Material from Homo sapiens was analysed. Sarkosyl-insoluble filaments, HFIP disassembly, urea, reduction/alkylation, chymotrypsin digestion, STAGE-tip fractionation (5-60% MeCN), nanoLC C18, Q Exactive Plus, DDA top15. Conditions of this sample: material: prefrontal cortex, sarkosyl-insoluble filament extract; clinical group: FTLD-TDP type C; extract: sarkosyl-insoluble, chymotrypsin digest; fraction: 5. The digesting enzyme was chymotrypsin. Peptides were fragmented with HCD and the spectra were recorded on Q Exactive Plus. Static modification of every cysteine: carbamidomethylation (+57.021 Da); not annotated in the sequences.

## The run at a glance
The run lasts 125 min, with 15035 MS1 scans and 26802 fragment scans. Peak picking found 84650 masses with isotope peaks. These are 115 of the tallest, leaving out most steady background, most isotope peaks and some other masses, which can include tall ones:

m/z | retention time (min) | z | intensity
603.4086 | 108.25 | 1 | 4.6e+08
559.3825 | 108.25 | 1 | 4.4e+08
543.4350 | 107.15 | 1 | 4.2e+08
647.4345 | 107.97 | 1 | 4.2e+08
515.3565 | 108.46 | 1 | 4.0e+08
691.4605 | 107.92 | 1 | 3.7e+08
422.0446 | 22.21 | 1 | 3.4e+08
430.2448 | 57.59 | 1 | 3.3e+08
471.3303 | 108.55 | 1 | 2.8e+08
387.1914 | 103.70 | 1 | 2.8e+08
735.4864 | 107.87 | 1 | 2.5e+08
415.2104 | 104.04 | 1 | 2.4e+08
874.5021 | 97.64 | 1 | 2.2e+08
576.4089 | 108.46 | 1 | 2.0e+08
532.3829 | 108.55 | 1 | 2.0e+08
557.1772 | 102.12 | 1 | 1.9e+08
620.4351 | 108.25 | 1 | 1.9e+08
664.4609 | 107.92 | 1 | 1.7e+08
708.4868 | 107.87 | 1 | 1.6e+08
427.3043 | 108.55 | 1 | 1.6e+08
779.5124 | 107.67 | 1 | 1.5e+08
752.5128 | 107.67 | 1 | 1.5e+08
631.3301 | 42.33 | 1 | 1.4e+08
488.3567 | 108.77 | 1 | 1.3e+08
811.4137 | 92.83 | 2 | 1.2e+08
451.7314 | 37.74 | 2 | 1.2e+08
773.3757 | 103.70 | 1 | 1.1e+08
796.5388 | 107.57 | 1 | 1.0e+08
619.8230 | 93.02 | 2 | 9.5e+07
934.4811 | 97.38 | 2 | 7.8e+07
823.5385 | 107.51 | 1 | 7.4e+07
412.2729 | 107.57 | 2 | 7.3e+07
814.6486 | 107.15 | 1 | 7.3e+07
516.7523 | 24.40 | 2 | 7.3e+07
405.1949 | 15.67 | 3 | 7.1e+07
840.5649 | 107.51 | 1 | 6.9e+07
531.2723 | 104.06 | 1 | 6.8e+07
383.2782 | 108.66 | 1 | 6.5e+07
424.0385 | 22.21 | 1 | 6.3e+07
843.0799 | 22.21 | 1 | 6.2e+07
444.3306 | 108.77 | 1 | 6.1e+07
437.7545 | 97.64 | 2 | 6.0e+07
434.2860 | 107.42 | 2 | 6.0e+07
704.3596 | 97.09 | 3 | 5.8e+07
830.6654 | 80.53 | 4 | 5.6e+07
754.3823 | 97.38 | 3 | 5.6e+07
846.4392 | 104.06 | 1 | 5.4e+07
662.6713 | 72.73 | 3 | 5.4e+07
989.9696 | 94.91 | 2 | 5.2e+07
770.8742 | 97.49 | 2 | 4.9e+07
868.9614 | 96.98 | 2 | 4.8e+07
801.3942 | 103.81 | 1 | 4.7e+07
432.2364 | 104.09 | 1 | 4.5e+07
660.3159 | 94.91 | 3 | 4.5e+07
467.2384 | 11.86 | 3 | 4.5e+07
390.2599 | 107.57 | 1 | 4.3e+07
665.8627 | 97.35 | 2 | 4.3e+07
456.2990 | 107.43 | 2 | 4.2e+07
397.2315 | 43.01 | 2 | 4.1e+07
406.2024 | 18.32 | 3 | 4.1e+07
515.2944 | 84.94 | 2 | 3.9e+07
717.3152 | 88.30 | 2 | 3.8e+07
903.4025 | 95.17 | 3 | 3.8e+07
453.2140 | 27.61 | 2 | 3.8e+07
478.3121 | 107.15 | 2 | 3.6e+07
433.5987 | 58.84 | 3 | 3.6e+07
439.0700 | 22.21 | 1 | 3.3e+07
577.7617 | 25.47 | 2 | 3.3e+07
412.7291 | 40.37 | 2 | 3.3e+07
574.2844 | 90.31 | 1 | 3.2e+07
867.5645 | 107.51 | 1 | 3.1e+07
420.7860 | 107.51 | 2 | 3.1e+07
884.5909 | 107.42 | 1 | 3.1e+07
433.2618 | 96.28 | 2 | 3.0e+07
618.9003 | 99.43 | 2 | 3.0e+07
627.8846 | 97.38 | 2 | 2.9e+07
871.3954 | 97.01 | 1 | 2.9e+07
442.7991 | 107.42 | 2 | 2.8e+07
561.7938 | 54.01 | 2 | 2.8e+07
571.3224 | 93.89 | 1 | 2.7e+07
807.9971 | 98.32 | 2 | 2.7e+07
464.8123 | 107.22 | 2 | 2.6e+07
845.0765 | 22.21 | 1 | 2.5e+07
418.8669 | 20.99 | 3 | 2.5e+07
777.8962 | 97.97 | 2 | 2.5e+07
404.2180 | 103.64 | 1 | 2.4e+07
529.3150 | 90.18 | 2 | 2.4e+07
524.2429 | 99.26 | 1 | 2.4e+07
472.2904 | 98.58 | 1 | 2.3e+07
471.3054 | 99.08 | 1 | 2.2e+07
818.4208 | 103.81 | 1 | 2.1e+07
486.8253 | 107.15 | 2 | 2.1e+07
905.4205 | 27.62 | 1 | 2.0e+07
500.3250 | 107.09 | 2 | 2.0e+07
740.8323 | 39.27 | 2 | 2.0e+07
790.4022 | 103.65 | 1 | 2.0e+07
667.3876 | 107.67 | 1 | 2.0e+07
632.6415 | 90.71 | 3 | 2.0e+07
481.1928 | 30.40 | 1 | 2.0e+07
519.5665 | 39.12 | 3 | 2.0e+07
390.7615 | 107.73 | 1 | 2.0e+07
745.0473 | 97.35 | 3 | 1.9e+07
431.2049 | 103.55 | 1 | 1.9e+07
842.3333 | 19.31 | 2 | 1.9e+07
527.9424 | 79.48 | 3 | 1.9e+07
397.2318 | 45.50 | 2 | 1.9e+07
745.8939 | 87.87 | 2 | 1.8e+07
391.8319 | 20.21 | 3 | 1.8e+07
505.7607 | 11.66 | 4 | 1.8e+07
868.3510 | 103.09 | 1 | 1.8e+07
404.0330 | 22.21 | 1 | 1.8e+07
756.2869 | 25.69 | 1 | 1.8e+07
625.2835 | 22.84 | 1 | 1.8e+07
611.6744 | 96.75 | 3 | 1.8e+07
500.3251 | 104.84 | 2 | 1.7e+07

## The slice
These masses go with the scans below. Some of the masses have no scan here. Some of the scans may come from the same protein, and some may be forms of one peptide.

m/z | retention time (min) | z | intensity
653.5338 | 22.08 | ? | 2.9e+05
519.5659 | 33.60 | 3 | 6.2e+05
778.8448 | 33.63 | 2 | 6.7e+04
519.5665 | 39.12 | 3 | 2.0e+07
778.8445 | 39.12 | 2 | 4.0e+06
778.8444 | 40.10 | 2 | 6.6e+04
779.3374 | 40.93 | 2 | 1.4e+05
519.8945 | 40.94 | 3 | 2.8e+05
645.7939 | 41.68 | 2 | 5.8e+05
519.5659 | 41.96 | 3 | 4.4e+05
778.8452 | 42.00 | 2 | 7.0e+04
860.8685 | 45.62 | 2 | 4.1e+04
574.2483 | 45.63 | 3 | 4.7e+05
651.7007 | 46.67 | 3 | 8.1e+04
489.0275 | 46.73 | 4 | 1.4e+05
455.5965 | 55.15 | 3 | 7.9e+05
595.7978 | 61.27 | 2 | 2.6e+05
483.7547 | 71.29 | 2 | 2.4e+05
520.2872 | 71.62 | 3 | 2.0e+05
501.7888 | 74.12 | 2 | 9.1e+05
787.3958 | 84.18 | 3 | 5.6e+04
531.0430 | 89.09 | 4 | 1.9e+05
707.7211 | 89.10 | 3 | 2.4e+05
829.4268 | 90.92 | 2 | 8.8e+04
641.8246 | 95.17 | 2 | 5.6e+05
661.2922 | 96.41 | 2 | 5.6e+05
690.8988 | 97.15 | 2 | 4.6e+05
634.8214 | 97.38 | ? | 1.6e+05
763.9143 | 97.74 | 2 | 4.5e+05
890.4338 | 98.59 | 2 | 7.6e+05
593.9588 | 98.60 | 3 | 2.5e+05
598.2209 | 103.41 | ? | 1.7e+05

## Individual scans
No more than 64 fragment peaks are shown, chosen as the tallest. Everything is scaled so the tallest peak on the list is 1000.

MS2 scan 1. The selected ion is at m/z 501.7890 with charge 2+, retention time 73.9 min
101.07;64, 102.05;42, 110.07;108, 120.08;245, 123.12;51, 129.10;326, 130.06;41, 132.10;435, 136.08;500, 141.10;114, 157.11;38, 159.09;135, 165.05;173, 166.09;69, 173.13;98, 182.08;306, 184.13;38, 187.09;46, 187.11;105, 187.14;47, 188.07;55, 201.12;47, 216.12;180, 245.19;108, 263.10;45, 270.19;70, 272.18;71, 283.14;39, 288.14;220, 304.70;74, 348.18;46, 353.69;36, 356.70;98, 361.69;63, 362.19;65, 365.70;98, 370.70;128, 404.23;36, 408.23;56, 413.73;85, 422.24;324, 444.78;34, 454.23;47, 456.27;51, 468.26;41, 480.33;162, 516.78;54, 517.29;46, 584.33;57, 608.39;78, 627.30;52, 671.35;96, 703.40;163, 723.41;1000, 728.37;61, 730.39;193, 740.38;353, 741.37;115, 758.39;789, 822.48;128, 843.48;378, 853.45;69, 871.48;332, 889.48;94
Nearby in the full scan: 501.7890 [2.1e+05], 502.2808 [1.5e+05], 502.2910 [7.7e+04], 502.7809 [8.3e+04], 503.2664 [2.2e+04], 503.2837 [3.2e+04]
Assignment: LWRQSSIL [0.99]
Fragment assignments: b6 at 758.39, y1 at 132.10, a7 at 843.48, b6-18 at 740.38, b7 at 871.48, a6 at 730.39, y6 at 703.40, immonium W at 159.09, b6-18^2 at 370.70, y2 at 245.19, b5 at 671.35, y7 at 889.48, a2 at 272.18, immonium Q at 101.07, b4 at 584.33, b3 at 456.27

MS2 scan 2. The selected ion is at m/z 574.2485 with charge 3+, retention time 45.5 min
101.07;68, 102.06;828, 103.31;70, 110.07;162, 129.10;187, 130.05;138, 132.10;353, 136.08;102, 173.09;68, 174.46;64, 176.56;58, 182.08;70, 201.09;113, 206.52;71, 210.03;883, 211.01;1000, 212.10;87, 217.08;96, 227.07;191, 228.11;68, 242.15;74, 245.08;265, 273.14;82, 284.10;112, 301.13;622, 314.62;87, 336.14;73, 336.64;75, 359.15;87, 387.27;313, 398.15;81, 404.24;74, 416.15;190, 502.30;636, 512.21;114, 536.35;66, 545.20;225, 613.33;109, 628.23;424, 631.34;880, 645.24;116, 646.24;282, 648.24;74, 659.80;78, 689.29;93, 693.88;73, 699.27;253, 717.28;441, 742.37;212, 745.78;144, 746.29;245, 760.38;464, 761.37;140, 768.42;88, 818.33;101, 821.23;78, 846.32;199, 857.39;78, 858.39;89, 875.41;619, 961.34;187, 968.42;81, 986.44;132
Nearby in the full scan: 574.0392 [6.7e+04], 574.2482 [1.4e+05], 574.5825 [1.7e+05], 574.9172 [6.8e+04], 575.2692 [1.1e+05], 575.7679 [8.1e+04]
Assignment: YHDETAQ[+0.9840]DEEDRVL [0.99]
Fragment assignments: y5 at 631.34, immonium E at 102.06, y4 at 502.30, b2 at 301.13, y7 at 875.41, y6 at 760.38, b6 at 717.28, b5-18 at 628.23, y1 at 132.10, y3 at 387.27, b5 at 646.24, internal DE at 245.08, b6-18 at 699.27, b12^2 iso1 at 746.29, b4 at 545.20, y6-18 at 742.37, b7 at 846.32, internal DE-18 at 227.07, b3 at 416.15, b8 at 961.34, immonium H at 110.07, b12^2 at 745.78, y8-18 at 986.44, internal AQ[+0.9840] at 201.09, y5-18 at 613.33, immonium Y at 136.08, a7 at 818.33, internal DE-28 at 217.08, a6 at 689.29, y7-17 at 858.39, b6^2 at 359.15, b5-18^2 at 314.62, a2 at 273.14, b3-18 at 398.15, y7-18 at 857.39, internal TA at 173.09

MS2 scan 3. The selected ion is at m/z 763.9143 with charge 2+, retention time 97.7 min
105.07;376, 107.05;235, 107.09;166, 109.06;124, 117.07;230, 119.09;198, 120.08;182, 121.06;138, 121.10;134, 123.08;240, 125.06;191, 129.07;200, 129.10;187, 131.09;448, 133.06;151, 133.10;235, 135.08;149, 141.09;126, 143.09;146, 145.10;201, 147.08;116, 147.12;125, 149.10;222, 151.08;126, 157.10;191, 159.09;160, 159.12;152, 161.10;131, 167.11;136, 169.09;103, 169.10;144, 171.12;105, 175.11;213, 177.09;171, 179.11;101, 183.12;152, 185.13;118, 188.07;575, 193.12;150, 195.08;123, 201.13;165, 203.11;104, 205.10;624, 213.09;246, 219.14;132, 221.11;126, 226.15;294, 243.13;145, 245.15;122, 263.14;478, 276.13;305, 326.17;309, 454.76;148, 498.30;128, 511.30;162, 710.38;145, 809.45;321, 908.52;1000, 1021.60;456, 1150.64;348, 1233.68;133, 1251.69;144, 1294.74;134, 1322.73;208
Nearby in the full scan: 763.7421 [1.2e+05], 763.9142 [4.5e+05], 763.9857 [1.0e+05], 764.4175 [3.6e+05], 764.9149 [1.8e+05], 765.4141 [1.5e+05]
Assignment: DLLRPDVVLETAW [0.99]
Fragment assignments: b8 at 908.52, y1 at 205.10, b9 at 1021.60, b10 at 1150.64, b7 at 809.45, y2 at 276.13, b12 at 1322.73, b9^2 at 511.30, immonium W at 159.09, b8^2 at 454.76, b6 at 710.38, b11 at 1251.69, a12 at 1294.74, b11-18 at 1233.68, b4 at 498.30

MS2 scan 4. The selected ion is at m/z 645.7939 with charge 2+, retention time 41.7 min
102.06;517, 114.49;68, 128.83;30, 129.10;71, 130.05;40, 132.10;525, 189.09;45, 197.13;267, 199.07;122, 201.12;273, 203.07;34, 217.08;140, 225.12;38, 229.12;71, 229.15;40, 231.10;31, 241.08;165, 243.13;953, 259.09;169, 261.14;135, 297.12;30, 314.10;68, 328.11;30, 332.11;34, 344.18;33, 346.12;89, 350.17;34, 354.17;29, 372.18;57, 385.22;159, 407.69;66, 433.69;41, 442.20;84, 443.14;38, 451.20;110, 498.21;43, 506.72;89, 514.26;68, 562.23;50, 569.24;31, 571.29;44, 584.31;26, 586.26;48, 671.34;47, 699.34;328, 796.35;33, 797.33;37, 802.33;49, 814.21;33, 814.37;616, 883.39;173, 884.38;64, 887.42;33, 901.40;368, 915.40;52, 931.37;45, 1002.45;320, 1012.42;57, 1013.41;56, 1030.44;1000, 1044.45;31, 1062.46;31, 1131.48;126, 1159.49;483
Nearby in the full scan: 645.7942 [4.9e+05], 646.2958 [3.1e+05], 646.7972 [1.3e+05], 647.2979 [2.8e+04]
Assignment: DLREGQDSEEL [0.99]
Fragment assignments: b9 at 1030.44, y2-18 at 243.13, b7 at 814.37, y1 at 132.10, immonium E at 102.06, b10 at 1159.49, b8 at 901.40, b6 at 699.34, a9 at 1002.45, a2 at 201.12, b8-18 at 883.39, internal EE at 259.09, internal EE-18 at 241.08, b3 at 385.22, internal SE at 217.08, y2 at 261.14, internal SE-18 at 199.07, b8^2 at 451.20, b9-18^2 at 506.72, internal SEE at 346.12, b8-18^2 at 442.20, b2 at 229.12, b4 at 514.26, internal DSE-18 at 314.10, b7^2 at 407.69, b8-17 at 884.38, y3-18 at 372.18, b9-18 at 1012.42, b9-17 at 1013.41, a6 at 671.34, internal SE-28 at 189.09, b5 at 571.29, b7-17 at 797.33, b6^2 at 350.17, internal DS at 203.07, internal DSE at 332.11, b7-18 at 796.35, internal EE-28 at 231.10, y9-18 at 1044.45, internal SEE-18 at 328.11

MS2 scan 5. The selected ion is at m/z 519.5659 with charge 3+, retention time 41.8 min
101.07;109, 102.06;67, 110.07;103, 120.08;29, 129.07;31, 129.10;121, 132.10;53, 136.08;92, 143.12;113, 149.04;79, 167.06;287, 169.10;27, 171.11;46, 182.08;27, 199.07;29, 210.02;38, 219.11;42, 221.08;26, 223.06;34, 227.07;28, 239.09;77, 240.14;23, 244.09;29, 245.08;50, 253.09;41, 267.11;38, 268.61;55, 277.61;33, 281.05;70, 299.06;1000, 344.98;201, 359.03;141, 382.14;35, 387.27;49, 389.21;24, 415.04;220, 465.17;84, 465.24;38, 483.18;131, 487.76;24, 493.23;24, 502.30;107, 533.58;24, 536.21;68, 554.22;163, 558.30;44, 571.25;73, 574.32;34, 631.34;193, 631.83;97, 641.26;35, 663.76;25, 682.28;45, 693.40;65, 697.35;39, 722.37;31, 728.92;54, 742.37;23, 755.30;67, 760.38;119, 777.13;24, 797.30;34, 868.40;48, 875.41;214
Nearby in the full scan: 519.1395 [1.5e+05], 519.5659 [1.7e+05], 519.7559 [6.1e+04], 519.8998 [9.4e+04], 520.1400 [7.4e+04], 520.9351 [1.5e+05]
Compared with scan 2, this peptide measures about 164.05 Da lighter. Recurring here: that scan's y1, y3, y4, y5, y6 and y7. Moved by the same mass, divided by the ion's charge: scan 2's b7 to 682.28 (b6 here), b8 to 797.30 (b7 here), b12^2 to 663.76 (b11^2 here).
Assignment: HDETAQDEEDRVL [0.99]
Fragment assignments: y7 at 875.41, y5 at 631.34, b5 at 554.22, b4 at 483.18, y6 at 760.38, immonium Q at 101.07, y4 at 502.30, immonium H at 110.07, b4-18 at 465.17, b5-18 at 536.21, immonium E at 102.06, b5-18^2 at 268.61, y1 at 132.10, y3 at 387.27, b6 at 682.28, b2 at 253.09, b3 at 382.14, b7 at 797.30, b5^2 at 277.61, b11^2 at 663.76, y8-18^2 at 493.23, y6-18 at 742.37

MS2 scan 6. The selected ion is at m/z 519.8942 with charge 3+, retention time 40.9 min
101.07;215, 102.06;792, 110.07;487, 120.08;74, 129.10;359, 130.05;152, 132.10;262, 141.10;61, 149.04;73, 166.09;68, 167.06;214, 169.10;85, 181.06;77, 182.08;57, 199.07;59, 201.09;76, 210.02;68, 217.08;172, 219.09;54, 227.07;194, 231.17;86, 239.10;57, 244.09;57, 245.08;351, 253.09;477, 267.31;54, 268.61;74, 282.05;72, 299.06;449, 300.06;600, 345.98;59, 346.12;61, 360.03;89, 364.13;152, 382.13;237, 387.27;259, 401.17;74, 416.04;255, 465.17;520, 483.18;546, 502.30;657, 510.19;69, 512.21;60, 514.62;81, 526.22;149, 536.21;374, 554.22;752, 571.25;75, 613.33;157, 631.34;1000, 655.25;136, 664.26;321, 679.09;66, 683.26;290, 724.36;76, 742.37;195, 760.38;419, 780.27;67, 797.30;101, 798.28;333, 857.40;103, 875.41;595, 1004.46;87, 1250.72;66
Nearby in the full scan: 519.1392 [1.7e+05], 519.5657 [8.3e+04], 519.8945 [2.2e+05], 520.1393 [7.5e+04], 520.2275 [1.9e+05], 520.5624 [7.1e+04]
Against scan 5, this peptide measures about 0.98 Da heavier. The peaks in common include that scan's b4, b5, y1, y3, y4, y5, y6 and y7. Moved by the same mass, divided by the ion's charge: that scan's b6 to 683.26, b7 to 798.28, b11^2 to 664.26.
Assignment: HDETAQ[+0.9840]DEEDRVL [0.99]
Fragment assignments: y5 at 631.34, immonium E at 102.06, b5 at 554.22, y4 at 502.30, y7 at 875.41, b4 at 483.18, b4-18 at 465.17, immonium H at 110.07, b2 at 253.09, y6 at 760.38, b5-18 at 536.21, internal DE at 245.08, b7 at 798.28, b11^2 at 664.26, b6 at 683.26, y1 at 132.10, y3 at 387.27, b3 at 382.13, y6-18 at 742.37, internal DE-18 at 227.07, internal DE-28 at 217.08, y5-18 at 613.33, b3-18 at 364.13, a5 at 526.22, b11-18^2 at 655.25, y7-18 at 857.40, y8 at 1004.46, y2 at 231.17, internal AQ[+0.9840] at 201.09, internal EDR at 401.17, b5-18^2 at 268.61, b7-18 at 780.27, internal DET at 346.12

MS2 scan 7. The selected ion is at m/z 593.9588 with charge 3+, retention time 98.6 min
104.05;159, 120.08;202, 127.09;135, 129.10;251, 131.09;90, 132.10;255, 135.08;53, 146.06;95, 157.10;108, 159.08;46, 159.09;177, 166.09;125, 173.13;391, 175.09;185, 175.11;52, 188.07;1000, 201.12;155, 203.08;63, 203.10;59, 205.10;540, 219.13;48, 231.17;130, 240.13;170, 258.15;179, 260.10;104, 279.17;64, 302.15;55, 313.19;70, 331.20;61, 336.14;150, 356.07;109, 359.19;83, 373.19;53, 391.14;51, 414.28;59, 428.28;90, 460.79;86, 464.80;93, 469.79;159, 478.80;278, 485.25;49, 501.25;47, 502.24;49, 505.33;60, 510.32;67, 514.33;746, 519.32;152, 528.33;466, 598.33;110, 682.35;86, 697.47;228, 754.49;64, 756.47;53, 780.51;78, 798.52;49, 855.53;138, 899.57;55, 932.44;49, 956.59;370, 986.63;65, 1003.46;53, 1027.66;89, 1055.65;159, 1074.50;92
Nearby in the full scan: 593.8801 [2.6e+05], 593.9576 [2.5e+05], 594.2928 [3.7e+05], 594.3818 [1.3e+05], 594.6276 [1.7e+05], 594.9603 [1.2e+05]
Assignment: AMGMLAGAATGAALGSLMW [0.90]
Fragment assignments: y1 at 205.10, a2 at 175.09, immonium W at 159.09, immonium M at 104.05, y2 at 336.14, b3 at 260.10, b13 at 1074.50, b2 at 203.08, b12 at 1003.46, b4 at 391.14, b11 at 932.44
Looks chimeric with: SIKRLVTTGVL/2 at m/z 593.88, with y1 at 132.10, b2 at 201.12, y2 at 231.17, b6 at 697.47, b7 at 798.52, b9 at 956.59, y9 at 986.63, b10 at 1055.65

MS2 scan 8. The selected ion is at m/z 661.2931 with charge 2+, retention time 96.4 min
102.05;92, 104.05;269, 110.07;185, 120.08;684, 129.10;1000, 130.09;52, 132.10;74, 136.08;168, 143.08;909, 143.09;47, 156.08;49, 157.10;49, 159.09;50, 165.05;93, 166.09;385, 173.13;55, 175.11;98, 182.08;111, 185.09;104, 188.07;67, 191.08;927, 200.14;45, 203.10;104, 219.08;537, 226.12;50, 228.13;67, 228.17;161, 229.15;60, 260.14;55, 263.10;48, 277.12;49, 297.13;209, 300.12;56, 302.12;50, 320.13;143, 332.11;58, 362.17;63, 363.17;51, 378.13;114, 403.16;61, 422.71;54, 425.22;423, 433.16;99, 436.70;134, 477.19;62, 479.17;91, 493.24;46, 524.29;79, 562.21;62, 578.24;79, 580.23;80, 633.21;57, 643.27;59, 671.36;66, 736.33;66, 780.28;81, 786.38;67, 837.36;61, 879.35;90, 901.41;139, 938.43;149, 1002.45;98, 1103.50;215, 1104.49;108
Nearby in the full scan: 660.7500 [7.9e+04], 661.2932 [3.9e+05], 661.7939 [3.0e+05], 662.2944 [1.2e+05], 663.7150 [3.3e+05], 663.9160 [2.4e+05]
Assignment: SMTTDDFVKMF [0.99]
Fragment assignments: a2 at 191.08, immonium F at 120.08, b2 at 219.08, y3 at 425.22, y1 at 166.09, immonium M at 104.05, y9 at 1103.50, y2 at 297.13, internal VK at 228.17, b3 at 320.13, y7 at 901.41, internal DDF at 378.13, internal TT-18 at 185.09, internal TT at 203.10, internal TTDD at 433.16, y8 at 1002.45, internal TT-28 at 175.11, internal TDDF at 479.17, b8-18 at 879.35, b7-18 at 780.28, y4 at 524.29, y6 at 786.38, y5 at 671.36, internal DFV at 362.17, internal DDFV at 477.19, b4-18 at 403.16, b6-18 at 633.21, internal KM at 260.14, b3-18 at 302.12, internal DF at 263.10

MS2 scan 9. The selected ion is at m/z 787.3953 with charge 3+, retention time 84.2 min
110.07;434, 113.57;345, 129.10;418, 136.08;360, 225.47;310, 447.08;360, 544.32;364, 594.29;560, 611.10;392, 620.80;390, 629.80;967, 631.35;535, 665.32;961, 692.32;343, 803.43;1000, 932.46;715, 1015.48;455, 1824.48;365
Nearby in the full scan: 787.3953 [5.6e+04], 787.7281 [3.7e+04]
Assignment: SDGSRTPGTGSLAAAVETASGRQAL [0.90]
Fragment assignments: y8 at 803.43, b14^2 at 629.80, b15^2 at 665.32, y9 at 932.46, b13^2 at 594.29, y6 at 631.35, b22^2 at 1015.48, b14-18^2 at 620.80, y5 at 544.32

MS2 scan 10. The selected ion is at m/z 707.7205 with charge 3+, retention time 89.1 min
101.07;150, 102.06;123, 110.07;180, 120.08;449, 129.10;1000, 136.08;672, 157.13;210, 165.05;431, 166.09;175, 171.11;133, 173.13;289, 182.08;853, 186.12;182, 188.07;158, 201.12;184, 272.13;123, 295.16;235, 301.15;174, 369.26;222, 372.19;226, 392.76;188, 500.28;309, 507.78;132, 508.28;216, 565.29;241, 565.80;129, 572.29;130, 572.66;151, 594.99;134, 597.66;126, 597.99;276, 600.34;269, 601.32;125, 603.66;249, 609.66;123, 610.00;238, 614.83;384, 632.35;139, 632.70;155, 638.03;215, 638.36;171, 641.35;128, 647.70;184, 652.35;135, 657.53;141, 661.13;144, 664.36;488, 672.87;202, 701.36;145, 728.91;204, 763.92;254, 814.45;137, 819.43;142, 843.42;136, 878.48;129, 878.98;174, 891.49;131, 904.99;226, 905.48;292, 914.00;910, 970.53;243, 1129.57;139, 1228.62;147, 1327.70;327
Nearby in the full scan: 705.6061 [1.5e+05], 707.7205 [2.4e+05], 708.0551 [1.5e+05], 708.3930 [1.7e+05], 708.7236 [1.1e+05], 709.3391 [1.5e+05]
Assignment: RIVKDSLSDDVVKATQAIY [0.99]
Fragment assignments: b17^2 at 914.00, y1 at 182.08, immonium Y at 136.08, b12^2 at 664.36, b11^2 at 614.83, b12 at 1327.70, b17-17^2 at 905.48, b14^2 at 763.92, b18^2 at 970.53, b10^2 at 565.29, y2 at 295.16, internal ATQA at 372.19, b17-18^2 at 904.99, b3 at 369.26, b16^2 iso1 at 878.98, immonium Q at 101.07, b10 at 1129.57, b15^2 at 814.45, b9^2 at 507.78, b16^2 at 878.48

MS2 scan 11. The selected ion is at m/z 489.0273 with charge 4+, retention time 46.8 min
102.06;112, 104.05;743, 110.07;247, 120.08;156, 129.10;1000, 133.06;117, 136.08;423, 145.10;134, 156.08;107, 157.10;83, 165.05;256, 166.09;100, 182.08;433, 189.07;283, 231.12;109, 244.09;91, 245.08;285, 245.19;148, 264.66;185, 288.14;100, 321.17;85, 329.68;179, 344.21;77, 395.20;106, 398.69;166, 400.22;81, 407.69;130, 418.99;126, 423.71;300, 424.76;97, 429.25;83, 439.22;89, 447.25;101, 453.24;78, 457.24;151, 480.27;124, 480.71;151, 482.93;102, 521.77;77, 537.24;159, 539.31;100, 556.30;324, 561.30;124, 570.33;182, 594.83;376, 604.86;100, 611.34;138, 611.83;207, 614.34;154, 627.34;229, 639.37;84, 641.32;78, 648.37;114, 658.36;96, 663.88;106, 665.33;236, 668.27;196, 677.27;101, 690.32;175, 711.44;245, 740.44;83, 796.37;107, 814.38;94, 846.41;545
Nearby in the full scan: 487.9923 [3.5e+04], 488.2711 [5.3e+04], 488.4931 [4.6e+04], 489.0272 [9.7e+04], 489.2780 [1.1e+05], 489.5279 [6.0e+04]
Assignment: GVKGDVAVVRINSPNSKVN [0.99]
Fragment assignments: a2 at 129.10, b6 at 556.30, b7 at 627.34, y6^2 at 329.68, y11^2 at 614.34, b5 at 457.24, y5 at 561.30, y1 at 133.06, b13^2 at 648.37, y12^2 at 663.88, y4 at 447.25, b12^2 at 604.86, y6 at 658.36, b5-18 at 439.22, y6-17^2 at 321.17, b13-18^2 at 639.37, y4-18 at 429.25, b2 at 157.10, internal VKGD at 400.22, y6-17 at 641.32

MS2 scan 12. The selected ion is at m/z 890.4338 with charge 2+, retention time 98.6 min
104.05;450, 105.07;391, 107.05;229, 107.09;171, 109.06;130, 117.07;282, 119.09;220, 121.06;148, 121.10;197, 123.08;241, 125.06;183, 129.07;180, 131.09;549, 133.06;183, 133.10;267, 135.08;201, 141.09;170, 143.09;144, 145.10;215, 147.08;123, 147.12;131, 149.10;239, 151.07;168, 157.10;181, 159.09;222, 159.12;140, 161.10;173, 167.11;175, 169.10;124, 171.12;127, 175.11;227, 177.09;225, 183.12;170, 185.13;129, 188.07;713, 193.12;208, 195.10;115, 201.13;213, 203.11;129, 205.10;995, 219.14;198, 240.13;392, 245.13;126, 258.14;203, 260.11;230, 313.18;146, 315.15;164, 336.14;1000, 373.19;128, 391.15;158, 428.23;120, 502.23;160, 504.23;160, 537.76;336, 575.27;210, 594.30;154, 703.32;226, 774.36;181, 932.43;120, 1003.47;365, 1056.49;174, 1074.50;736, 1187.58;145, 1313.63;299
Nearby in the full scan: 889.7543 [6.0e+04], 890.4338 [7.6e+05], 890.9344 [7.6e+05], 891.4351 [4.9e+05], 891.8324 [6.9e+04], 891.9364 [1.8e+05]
Same neutral mass as scan 7, in a different charge state and at about the same time. The peaks in common include scan 7's b3, b4, b11, b12, b13, y1 and y2.
Assignment: AMGMLAGAATGAALGSLMW [0.99]
Fragment assignments: y2 at 336.14, y1 at 205.10, b13 at 1074.50, immonium M at 104.05, internal LGS-18 at 240.13, b12 at 1003.47, b16-18 at 1313.63, b3 at 260.11, b8 at 703.32, immonium W at 159.09, b6 at 575.27, internal LGS at 258.14, b9 at 774.36, b13-18 at 1056.49, b5 at 504.23, b4 at 391.15, internal LAGA at 313.18, b14 at 1187.58, internal GMLA at 373.19, b11 at 932.43

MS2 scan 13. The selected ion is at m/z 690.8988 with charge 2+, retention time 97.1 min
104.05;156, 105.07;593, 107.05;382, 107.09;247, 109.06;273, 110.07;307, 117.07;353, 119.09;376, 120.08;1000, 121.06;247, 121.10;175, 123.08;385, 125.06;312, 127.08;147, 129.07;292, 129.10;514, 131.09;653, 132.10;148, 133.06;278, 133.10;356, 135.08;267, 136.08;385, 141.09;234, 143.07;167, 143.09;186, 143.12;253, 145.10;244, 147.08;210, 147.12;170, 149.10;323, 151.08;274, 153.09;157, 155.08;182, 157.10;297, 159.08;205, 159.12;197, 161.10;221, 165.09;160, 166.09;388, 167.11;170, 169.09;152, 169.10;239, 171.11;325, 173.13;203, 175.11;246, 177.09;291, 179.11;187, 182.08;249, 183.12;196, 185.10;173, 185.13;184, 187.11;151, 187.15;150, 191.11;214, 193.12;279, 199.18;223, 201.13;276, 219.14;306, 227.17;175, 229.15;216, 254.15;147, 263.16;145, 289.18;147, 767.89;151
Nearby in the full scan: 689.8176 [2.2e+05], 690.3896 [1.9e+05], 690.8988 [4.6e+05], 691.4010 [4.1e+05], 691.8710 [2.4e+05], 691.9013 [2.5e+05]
Assignment: unidentified

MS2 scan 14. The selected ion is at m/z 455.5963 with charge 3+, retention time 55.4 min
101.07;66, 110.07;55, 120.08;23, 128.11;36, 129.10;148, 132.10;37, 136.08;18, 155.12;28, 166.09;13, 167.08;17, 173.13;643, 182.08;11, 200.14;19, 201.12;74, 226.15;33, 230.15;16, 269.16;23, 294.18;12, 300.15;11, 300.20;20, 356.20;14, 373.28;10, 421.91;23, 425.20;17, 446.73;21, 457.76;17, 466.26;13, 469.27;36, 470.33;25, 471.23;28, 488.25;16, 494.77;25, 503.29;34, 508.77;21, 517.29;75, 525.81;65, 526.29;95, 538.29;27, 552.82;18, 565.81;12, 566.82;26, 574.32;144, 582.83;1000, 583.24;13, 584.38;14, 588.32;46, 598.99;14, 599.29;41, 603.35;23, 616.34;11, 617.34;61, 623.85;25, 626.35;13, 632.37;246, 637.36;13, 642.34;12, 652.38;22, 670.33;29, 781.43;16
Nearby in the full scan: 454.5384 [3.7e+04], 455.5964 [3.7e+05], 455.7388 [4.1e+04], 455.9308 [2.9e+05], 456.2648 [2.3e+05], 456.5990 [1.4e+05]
Assignment: TVNLREGGRLHL [0.99]
Fragment assignments: y10^2 at 582.83, a2 at 173.13, y11^2 at 632.37, y10-17^2 at 574.32, b2 at 201.12, y9^2 at 525.81, b11^2 at 617.34, immonium H at 110.07, y1 at 132.10, y8^2 at 469.27, y11-17^2 at 623.85, y2 at 269.16, y11^3 at 421.91, y6 at 652.38, y7 at 781.43

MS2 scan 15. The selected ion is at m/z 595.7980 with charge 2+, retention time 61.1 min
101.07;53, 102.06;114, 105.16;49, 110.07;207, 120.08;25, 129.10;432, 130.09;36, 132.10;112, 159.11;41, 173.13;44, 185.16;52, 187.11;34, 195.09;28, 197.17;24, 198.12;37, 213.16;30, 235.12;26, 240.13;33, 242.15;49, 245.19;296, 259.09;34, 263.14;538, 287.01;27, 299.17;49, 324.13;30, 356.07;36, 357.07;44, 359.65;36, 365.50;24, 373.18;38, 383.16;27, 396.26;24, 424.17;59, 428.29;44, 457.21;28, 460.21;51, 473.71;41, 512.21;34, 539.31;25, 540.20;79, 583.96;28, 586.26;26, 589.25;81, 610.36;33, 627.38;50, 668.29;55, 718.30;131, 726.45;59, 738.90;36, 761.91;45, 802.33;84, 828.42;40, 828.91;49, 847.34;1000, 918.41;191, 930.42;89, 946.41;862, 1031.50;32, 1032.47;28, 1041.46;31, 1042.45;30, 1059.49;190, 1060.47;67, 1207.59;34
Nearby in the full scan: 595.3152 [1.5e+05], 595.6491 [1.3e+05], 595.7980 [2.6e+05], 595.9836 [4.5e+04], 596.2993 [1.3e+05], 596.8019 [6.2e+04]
Assignment: RSESEEEVLL [0.99]
Fragment assignments: b7 at 847.34, b8 at 946.41, y2 at 245.19, a8 at 918.41, b9 at 1059.49, b6 at 718.30, immonium E at 102.06, y1 at 132.10, b5 at 589.25, b7^2 at 424.17, internal VL-28 at 185.16, b4 at 460.21, b8^2 at 473.71, b3 at 373.18, b6^2 at 359.65, internal EE at 259.09, a9 at 1031.50, b9-17 at 1042.45, internal VL at 213.16

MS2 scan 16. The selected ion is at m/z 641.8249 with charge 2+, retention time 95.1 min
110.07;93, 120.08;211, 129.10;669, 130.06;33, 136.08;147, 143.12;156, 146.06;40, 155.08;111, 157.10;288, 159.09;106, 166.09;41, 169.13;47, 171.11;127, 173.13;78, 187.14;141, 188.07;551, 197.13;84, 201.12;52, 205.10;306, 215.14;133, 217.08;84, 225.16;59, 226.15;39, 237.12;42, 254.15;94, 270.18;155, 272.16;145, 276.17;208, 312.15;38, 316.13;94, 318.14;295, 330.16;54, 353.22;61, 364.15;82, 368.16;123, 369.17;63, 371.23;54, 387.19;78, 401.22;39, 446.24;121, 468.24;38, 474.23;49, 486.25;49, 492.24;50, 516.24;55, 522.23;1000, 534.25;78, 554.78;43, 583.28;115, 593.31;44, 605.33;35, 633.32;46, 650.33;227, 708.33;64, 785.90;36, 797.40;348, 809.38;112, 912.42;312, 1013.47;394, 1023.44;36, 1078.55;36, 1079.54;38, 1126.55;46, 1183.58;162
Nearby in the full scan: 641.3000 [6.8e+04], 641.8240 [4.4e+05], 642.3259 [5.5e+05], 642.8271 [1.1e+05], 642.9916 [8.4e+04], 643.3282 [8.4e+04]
Assignment: VGLTDFKPGYW [0.99]
Fragment assignments: y4 at 522.23, a2 at 129.10, y8 at 1013.47, y6 at 797.40, y7 at 912.42, y1 at 205.10, internal PGY at 318.14, b2 at 157.10, y5 at 650.33, immonium F at 120.08, internal FK at 276.17, y10 at 1183.58, internal GL-28 at 143.12, b3 at 270.18, immonium Y at 136.08, internal GLT at 272.16, internal LT-28 at 187.14, internal LT at 215.14, internal GL at 171.11, y2 at 368.16, internal KPGY at 446.24, y10-18^2 at 583.28, internal PG at 155.08, immonium W at 159.09, internal GLT-18 at 254.15, internal TD at 217.08, internal LT-18 at 197.13, internal TDF at 364.15, internal GLTD at 387.19, b4-18 at 353.22, internal LTD at 330.16, b4 at 371.23, internal TDFK at 492.24, b5 at 486.25, b6 at 633.32, y9 at 1126.55, y9-18^2 at 554.78, internal KP at 226.15, internal LTD-18 at 312.15, b5-18 at 468.24, b10 at 1078.55

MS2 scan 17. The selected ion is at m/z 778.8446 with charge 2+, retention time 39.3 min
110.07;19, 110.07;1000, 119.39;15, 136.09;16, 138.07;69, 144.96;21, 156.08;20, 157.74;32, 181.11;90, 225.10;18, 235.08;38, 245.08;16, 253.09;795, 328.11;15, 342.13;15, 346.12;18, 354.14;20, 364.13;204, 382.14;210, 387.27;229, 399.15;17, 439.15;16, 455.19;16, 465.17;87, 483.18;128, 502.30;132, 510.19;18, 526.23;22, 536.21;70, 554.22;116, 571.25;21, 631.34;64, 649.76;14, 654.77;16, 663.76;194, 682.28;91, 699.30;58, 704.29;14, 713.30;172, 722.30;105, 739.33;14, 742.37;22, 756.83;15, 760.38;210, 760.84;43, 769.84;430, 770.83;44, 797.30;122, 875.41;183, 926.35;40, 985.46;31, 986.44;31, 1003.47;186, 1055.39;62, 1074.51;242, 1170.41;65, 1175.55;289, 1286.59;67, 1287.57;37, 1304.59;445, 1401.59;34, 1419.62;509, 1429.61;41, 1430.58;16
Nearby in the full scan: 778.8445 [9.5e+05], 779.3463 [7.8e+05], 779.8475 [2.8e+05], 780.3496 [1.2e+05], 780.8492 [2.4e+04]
Same neutral mass as scan 5, in a different charge state, but 2 min earlier. Recurring here: that scan's b6, b7, b11^2, y3, y4, y5, y6 and y7.
Assignment: HDETAQDEEDRVL [0.99]
Fragment assignments: immonium H at 110.07, b2 at 253.09, y12 at 1419.62, y11 at 1304.59, precursor-18^2 at 769.84, y10 at 1175.55, y9 at 1074.51, y3 at 387.27, b3 at 382.14, y6 at 760.38, b3-18 at 364.13, b11^2 at 663.76, y8 at 1003.47, y7 at 875.41, b12^2 at 713.30, y4 at 502.30, b4 at 483.18, b7 at 797.30, b5 at 554.22, b6 at 682.28, b4-18 at 465.17, b5-18 at 536.21, y11-18 at 1286.59, b10 at 1170.41, y5 at 631.34, b9 at 1055.39, b8 at 926.35, b2-18 at 235.08, y11-17 at 1287.57, y8-17 at 986.44, y8-18 at 985.46, a5 at 526.23, y6-18 at 742.37, a3 at 354.14, a2 at 225.10, internal DET at 346.12, internal DE at 245.08, a4 at 455.19, internal DET-18 at 328.11, b12-18^2 at 704.29

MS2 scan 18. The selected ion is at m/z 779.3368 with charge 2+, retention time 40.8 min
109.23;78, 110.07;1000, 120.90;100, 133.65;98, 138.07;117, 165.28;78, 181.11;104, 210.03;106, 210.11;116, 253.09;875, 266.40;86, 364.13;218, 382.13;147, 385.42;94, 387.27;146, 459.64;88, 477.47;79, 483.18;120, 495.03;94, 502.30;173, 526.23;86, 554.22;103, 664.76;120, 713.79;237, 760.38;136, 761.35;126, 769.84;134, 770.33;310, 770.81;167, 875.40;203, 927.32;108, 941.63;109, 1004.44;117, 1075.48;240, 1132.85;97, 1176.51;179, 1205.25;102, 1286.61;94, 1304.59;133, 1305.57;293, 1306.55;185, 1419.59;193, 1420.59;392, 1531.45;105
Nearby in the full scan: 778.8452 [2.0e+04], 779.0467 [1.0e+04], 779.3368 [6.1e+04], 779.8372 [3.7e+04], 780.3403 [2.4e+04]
The same neutral mass as scan 6, at another charge and at about the same time. Shared peaks include scan 6's b3, b4, b5, y3, y4, y6, y7 and y8.
Assignment: HDETAQ[+0.9840]DEEDRVL [0.99]
Fragment assignments: immonium H at 110.07, b2 at 253.09, y12 at 1420.59, precursor-18^2 at 770.33, y11 at 1305.57, y9 at 1075.48, b12^2 at 713.79, b3-18 at 364.13, y7 at 875.40, y10 at 1176.51, y4 at 502.30, precursor-17^2 at 770.81, b3 at 382.13, y3 at 387.27, y6 at 760.38, b4 at 483.18, y8 at 1004.44, b8 at 927.32, b5 at 554.22

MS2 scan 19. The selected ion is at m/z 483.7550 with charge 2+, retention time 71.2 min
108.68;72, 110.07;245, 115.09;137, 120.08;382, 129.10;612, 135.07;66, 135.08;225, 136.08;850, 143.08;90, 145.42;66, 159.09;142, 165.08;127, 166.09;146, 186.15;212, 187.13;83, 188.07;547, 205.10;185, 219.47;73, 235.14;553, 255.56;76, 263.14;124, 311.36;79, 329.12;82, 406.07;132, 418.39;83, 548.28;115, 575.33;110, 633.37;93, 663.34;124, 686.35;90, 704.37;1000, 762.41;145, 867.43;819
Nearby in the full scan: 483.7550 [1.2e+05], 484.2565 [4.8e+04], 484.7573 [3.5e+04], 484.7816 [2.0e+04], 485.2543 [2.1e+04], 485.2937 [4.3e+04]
Assignment: VYERLTW [0.99]
Fragment assignments: y5 at 704.37, immonium Y at 136.08, y6 at 867.43, a2 at 235.14, y1 at 205.10, b6 at 762.41, immonium W at 159.09, b2 at 263.14, b4 at 548.28, y4 at 575.33

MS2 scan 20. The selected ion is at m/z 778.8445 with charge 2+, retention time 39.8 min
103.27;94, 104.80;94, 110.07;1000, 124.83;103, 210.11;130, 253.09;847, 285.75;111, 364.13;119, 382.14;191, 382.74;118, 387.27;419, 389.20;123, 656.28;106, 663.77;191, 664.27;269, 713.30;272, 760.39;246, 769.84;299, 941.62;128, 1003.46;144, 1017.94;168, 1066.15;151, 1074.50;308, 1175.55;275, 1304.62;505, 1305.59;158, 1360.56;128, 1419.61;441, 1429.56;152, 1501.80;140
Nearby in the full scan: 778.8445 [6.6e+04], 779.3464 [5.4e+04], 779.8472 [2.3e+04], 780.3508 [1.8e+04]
The same precursor as scan 17. Recurring here: that scan's b12^2, y3, y6, y8, y9, y10, y11 and y12.
Assignment: HDETAQDEEDRVL [0.99]
Fragment assignments: immonium H at 110.07, b2 at 253.09, y11 at 1304.62, y12 at 1419.61, y3 at 387.27, y9 at 1074.50, precursor-18^2 at 769.84, y10 at 1175.55, b12^2 at 713.30, b6-18 at 664.27, y6 at 760.39, b11^2 at 663.77, b3 at 382.14, y8 at 1003.46, b3-18 at 364.13

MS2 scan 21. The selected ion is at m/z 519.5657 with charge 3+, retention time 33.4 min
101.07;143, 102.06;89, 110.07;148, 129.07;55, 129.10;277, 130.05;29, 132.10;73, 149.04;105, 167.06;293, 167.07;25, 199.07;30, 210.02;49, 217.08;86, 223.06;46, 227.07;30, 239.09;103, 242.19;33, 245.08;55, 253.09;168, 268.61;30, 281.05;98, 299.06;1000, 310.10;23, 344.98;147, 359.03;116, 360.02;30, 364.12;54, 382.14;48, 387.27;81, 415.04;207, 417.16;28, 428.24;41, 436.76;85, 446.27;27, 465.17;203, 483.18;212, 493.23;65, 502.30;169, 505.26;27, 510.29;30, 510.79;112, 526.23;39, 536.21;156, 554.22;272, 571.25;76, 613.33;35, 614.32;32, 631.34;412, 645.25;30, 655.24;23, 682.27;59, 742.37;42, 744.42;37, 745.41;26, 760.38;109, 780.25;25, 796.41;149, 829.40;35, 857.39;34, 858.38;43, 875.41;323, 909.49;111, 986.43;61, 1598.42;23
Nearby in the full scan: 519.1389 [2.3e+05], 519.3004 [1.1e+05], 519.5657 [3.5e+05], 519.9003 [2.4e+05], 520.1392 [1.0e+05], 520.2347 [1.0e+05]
The same precursor as scan 5, but 8 min earlier. The peaks in common include scan 5's b5, b6, y1, y3, y4, y5, y6 and y7.
Assignment: HDETAQDEEDRVL [0.99]
Fragment assignments: y5 at 631.34, y7 at 875.41, b5 at 554.22, b4 at 483.18, b4-18 at 465.17, y4 at 502.30, b2 at 253.09, b5-18 at 536.21, immonium H at 110.07, immonium Q at 101.07, y6 at 760.38, immonium E at 102.06, internal DE-28 at 217.08, y3 at 387.27, y1 at 132.10, y8-18^2 at 493.23, y8-17 at 986.43, b6 at 682.27, internal DE at 245.08, b3-18 at 364.12, b3 at 382.14, y7-17 at 858.38, y6-18 at 742.37, y5-18 at 613.33, y7-18 at 857.39, y5-17 at 614.32, internal DE-18 at 227.07, b5-18^2 at 268.61, internal DETA at 417.16, b11-17^2 at 655.24

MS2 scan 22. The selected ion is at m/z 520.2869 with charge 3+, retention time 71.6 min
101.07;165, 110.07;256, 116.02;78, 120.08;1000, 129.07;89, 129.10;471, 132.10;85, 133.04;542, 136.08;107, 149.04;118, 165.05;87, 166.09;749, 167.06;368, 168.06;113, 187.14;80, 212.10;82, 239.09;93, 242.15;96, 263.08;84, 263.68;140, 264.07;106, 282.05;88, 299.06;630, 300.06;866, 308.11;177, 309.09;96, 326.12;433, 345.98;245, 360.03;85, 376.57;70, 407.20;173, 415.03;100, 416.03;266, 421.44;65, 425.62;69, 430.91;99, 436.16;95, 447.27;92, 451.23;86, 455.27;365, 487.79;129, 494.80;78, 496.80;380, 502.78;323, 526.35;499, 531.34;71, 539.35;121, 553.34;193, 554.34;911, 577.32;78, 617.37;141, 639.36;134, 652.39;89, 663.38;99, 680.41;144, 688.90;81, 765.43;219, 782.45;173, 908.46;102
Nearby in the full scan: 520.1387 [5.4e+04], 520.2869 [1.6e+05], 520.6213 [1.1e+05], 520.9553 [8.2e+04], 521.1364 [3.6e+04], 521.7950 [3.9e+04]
Assignment: LRANVPNKVIQCF [0.99]
Fragment assignments: immonium F at 120.08, b5 at 554.34, y1 at 166.09, immonium C(cam) at 133.04, a5 at 526.35, y2 at 326.12, b9^2 at 496.80, b4 at 455.27, b7 at 765.43, b10^2 at 553.34, y2-18 at 308.11, immonium Q at 101.07, internal PNKVIQ at 680.41, b11^2 at 617.37, b9-18^2 at 487.79, y7 at 908.46, y3-18 at 436.16, b8^2 at 447.27

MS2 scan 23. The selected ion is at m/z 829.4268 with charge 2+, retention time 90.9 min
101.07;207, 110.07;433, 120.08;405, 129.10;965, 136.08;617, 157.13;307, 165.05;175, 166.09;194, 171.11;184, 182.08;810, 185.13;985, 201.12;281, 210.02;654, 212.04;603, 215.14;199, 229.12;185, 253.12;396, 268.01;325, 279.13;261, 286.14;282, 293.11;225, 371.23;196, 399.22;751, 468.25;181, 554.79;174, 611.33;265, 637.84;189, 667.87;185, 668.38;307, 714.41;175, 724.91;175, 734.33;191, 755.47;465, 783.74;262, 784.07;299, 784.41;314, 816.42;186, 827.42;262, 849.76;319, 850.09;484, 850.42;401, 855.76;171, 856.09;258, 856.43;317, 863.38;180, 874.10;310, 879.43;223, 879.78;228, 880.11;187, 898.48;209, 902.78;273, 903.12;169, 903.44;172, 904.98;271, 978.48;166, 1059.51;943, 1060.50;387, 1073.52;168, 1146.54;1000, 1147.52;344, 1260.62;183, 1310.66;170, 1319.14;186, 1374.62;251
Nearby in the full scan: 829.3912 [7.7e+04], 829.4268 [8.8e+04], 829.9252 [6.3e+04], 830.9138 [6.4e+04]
Assignment: IAVDISPVESTGVSHF [0.90]
Fragment assignments: y11 at 1146.54, b2 at 185.13, y10 at 1059.51, b4 at 399.22, immonium H at 110.07, immonium F at 120.08, a2 at 157.13, internal AVD at 286.14, a4 at 371.23, y1 at 166.09, y8 at 863.38

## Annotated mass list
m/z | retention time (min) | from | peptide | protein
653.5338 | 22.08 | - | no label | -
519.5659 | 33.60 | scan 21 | HDETAQDEEDRVL | PLEKHB1
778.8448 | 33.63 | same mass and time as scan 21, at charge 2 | HDETAQDEEDRVL | PLEKHB1
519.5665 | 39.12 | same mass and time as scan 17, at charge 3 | HDETAQDEEDRVL | PLEKHB1
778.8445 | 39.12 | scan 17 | HDETAQDEEDRVL | PLEKHB1
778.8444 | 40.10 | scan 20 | HDETAQDEEDRVL | PLEKHB1
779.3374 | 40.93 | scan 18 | HDETAQ[+0.9840]DEEDRVL | PLEKHB1
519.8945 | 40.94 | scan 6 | HDETAQ[+0.9840]DEEDRVL | PLEKHB1
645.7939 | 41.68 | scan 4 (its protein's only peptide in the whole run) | DLREGQDSEEL | LIPE (rests on one peptide)
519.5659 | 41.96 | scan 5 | HDETAQDEEDRVL | PLEKHB1
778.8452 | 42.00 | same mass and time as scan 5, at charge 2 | HDETAQDEEDRVL | PLEKHB1
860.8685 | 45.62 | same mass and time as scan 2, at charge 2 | YHDETAQ[+0.9840]DEEDRVL | PLEKHB1
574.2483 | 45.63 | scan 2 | YHDETAQ[+0.9840]DEEDRVL | PLEKHB1
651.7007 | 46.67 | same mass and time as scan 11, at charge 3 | GVKGDVAVVRINSPNSKVN | HADHA
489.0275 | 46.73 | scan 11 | GVKGDVAVVRINSPNSKVN | HADHA
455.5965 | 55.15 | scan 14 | TVNLREGGRLHL | PLEKHB1
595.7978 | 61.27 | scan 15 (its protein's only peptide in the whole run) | RSESEEEVLL | NUDT3 (rests on one peptide)
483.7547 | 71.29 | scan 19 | VYERLTW | MFN2
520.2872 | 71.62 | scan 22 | LRANVPNKVIQCF | CLTC
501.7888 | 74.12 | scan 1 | LWRQSSIL | PLEKHB1
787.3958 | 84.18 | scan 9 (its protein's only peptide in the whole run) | SDGSRTPGTGSLAAAVETASGRQAL | PDXP (rests on one peptide)
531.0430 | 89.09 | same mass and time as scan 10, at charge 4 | RIVKDSLSDDVVKATQAIY | HSDL2
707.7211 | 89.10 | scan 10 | RIVKDSLSDDVVKATQAIY | HSDL2
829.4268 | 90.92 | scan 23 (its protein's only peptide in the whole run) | IAVDISPVESTGVSHF | ABHD11 (rests on one peptide)
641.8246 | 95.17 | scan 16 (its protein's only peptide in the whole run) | VGLTDFKPGYW | TBCB (rests on one peptide)
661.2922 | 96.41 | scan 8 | SMTTDDFVKMF | HSDL2
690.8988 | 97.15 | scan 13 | no label | -
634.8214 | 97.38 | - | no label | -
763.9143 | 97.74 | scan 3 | DLLRPDVVLETAW | CLTC
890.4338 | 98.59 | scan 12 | AMGMLAGAATGAALGSLMW | PLEKHB1
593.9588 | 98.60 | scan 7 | AMGMLAGAATGAALGSLMW | PLEKHB1
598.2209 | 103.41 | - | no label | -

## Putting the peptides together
- Scans 1, 2, 5, 6, 7, 12, 14, 17, 18, 20 and 21: 5 peptides of Pleckstrin homology domain-containing family B member 1 (PLEKHB1, Q9UF11). These scans cover residues 28-35, 54-67, 97-108 and 220-238 of its 243 residues.
- Scans 3 and 22: 2 peptides of Clathrin heavy chain 1 (CLTC, Q00610). These scans cover residues 480-492 and 1575-1587 of its 1675 residues.
- Scans 8 and 10: 2 peptides of Hydroxysteroid dehydrogenase-like protein 2 (HSDL2, Q6YN16). These scans cover residues 315-333 and 370-380 of its 418 residues.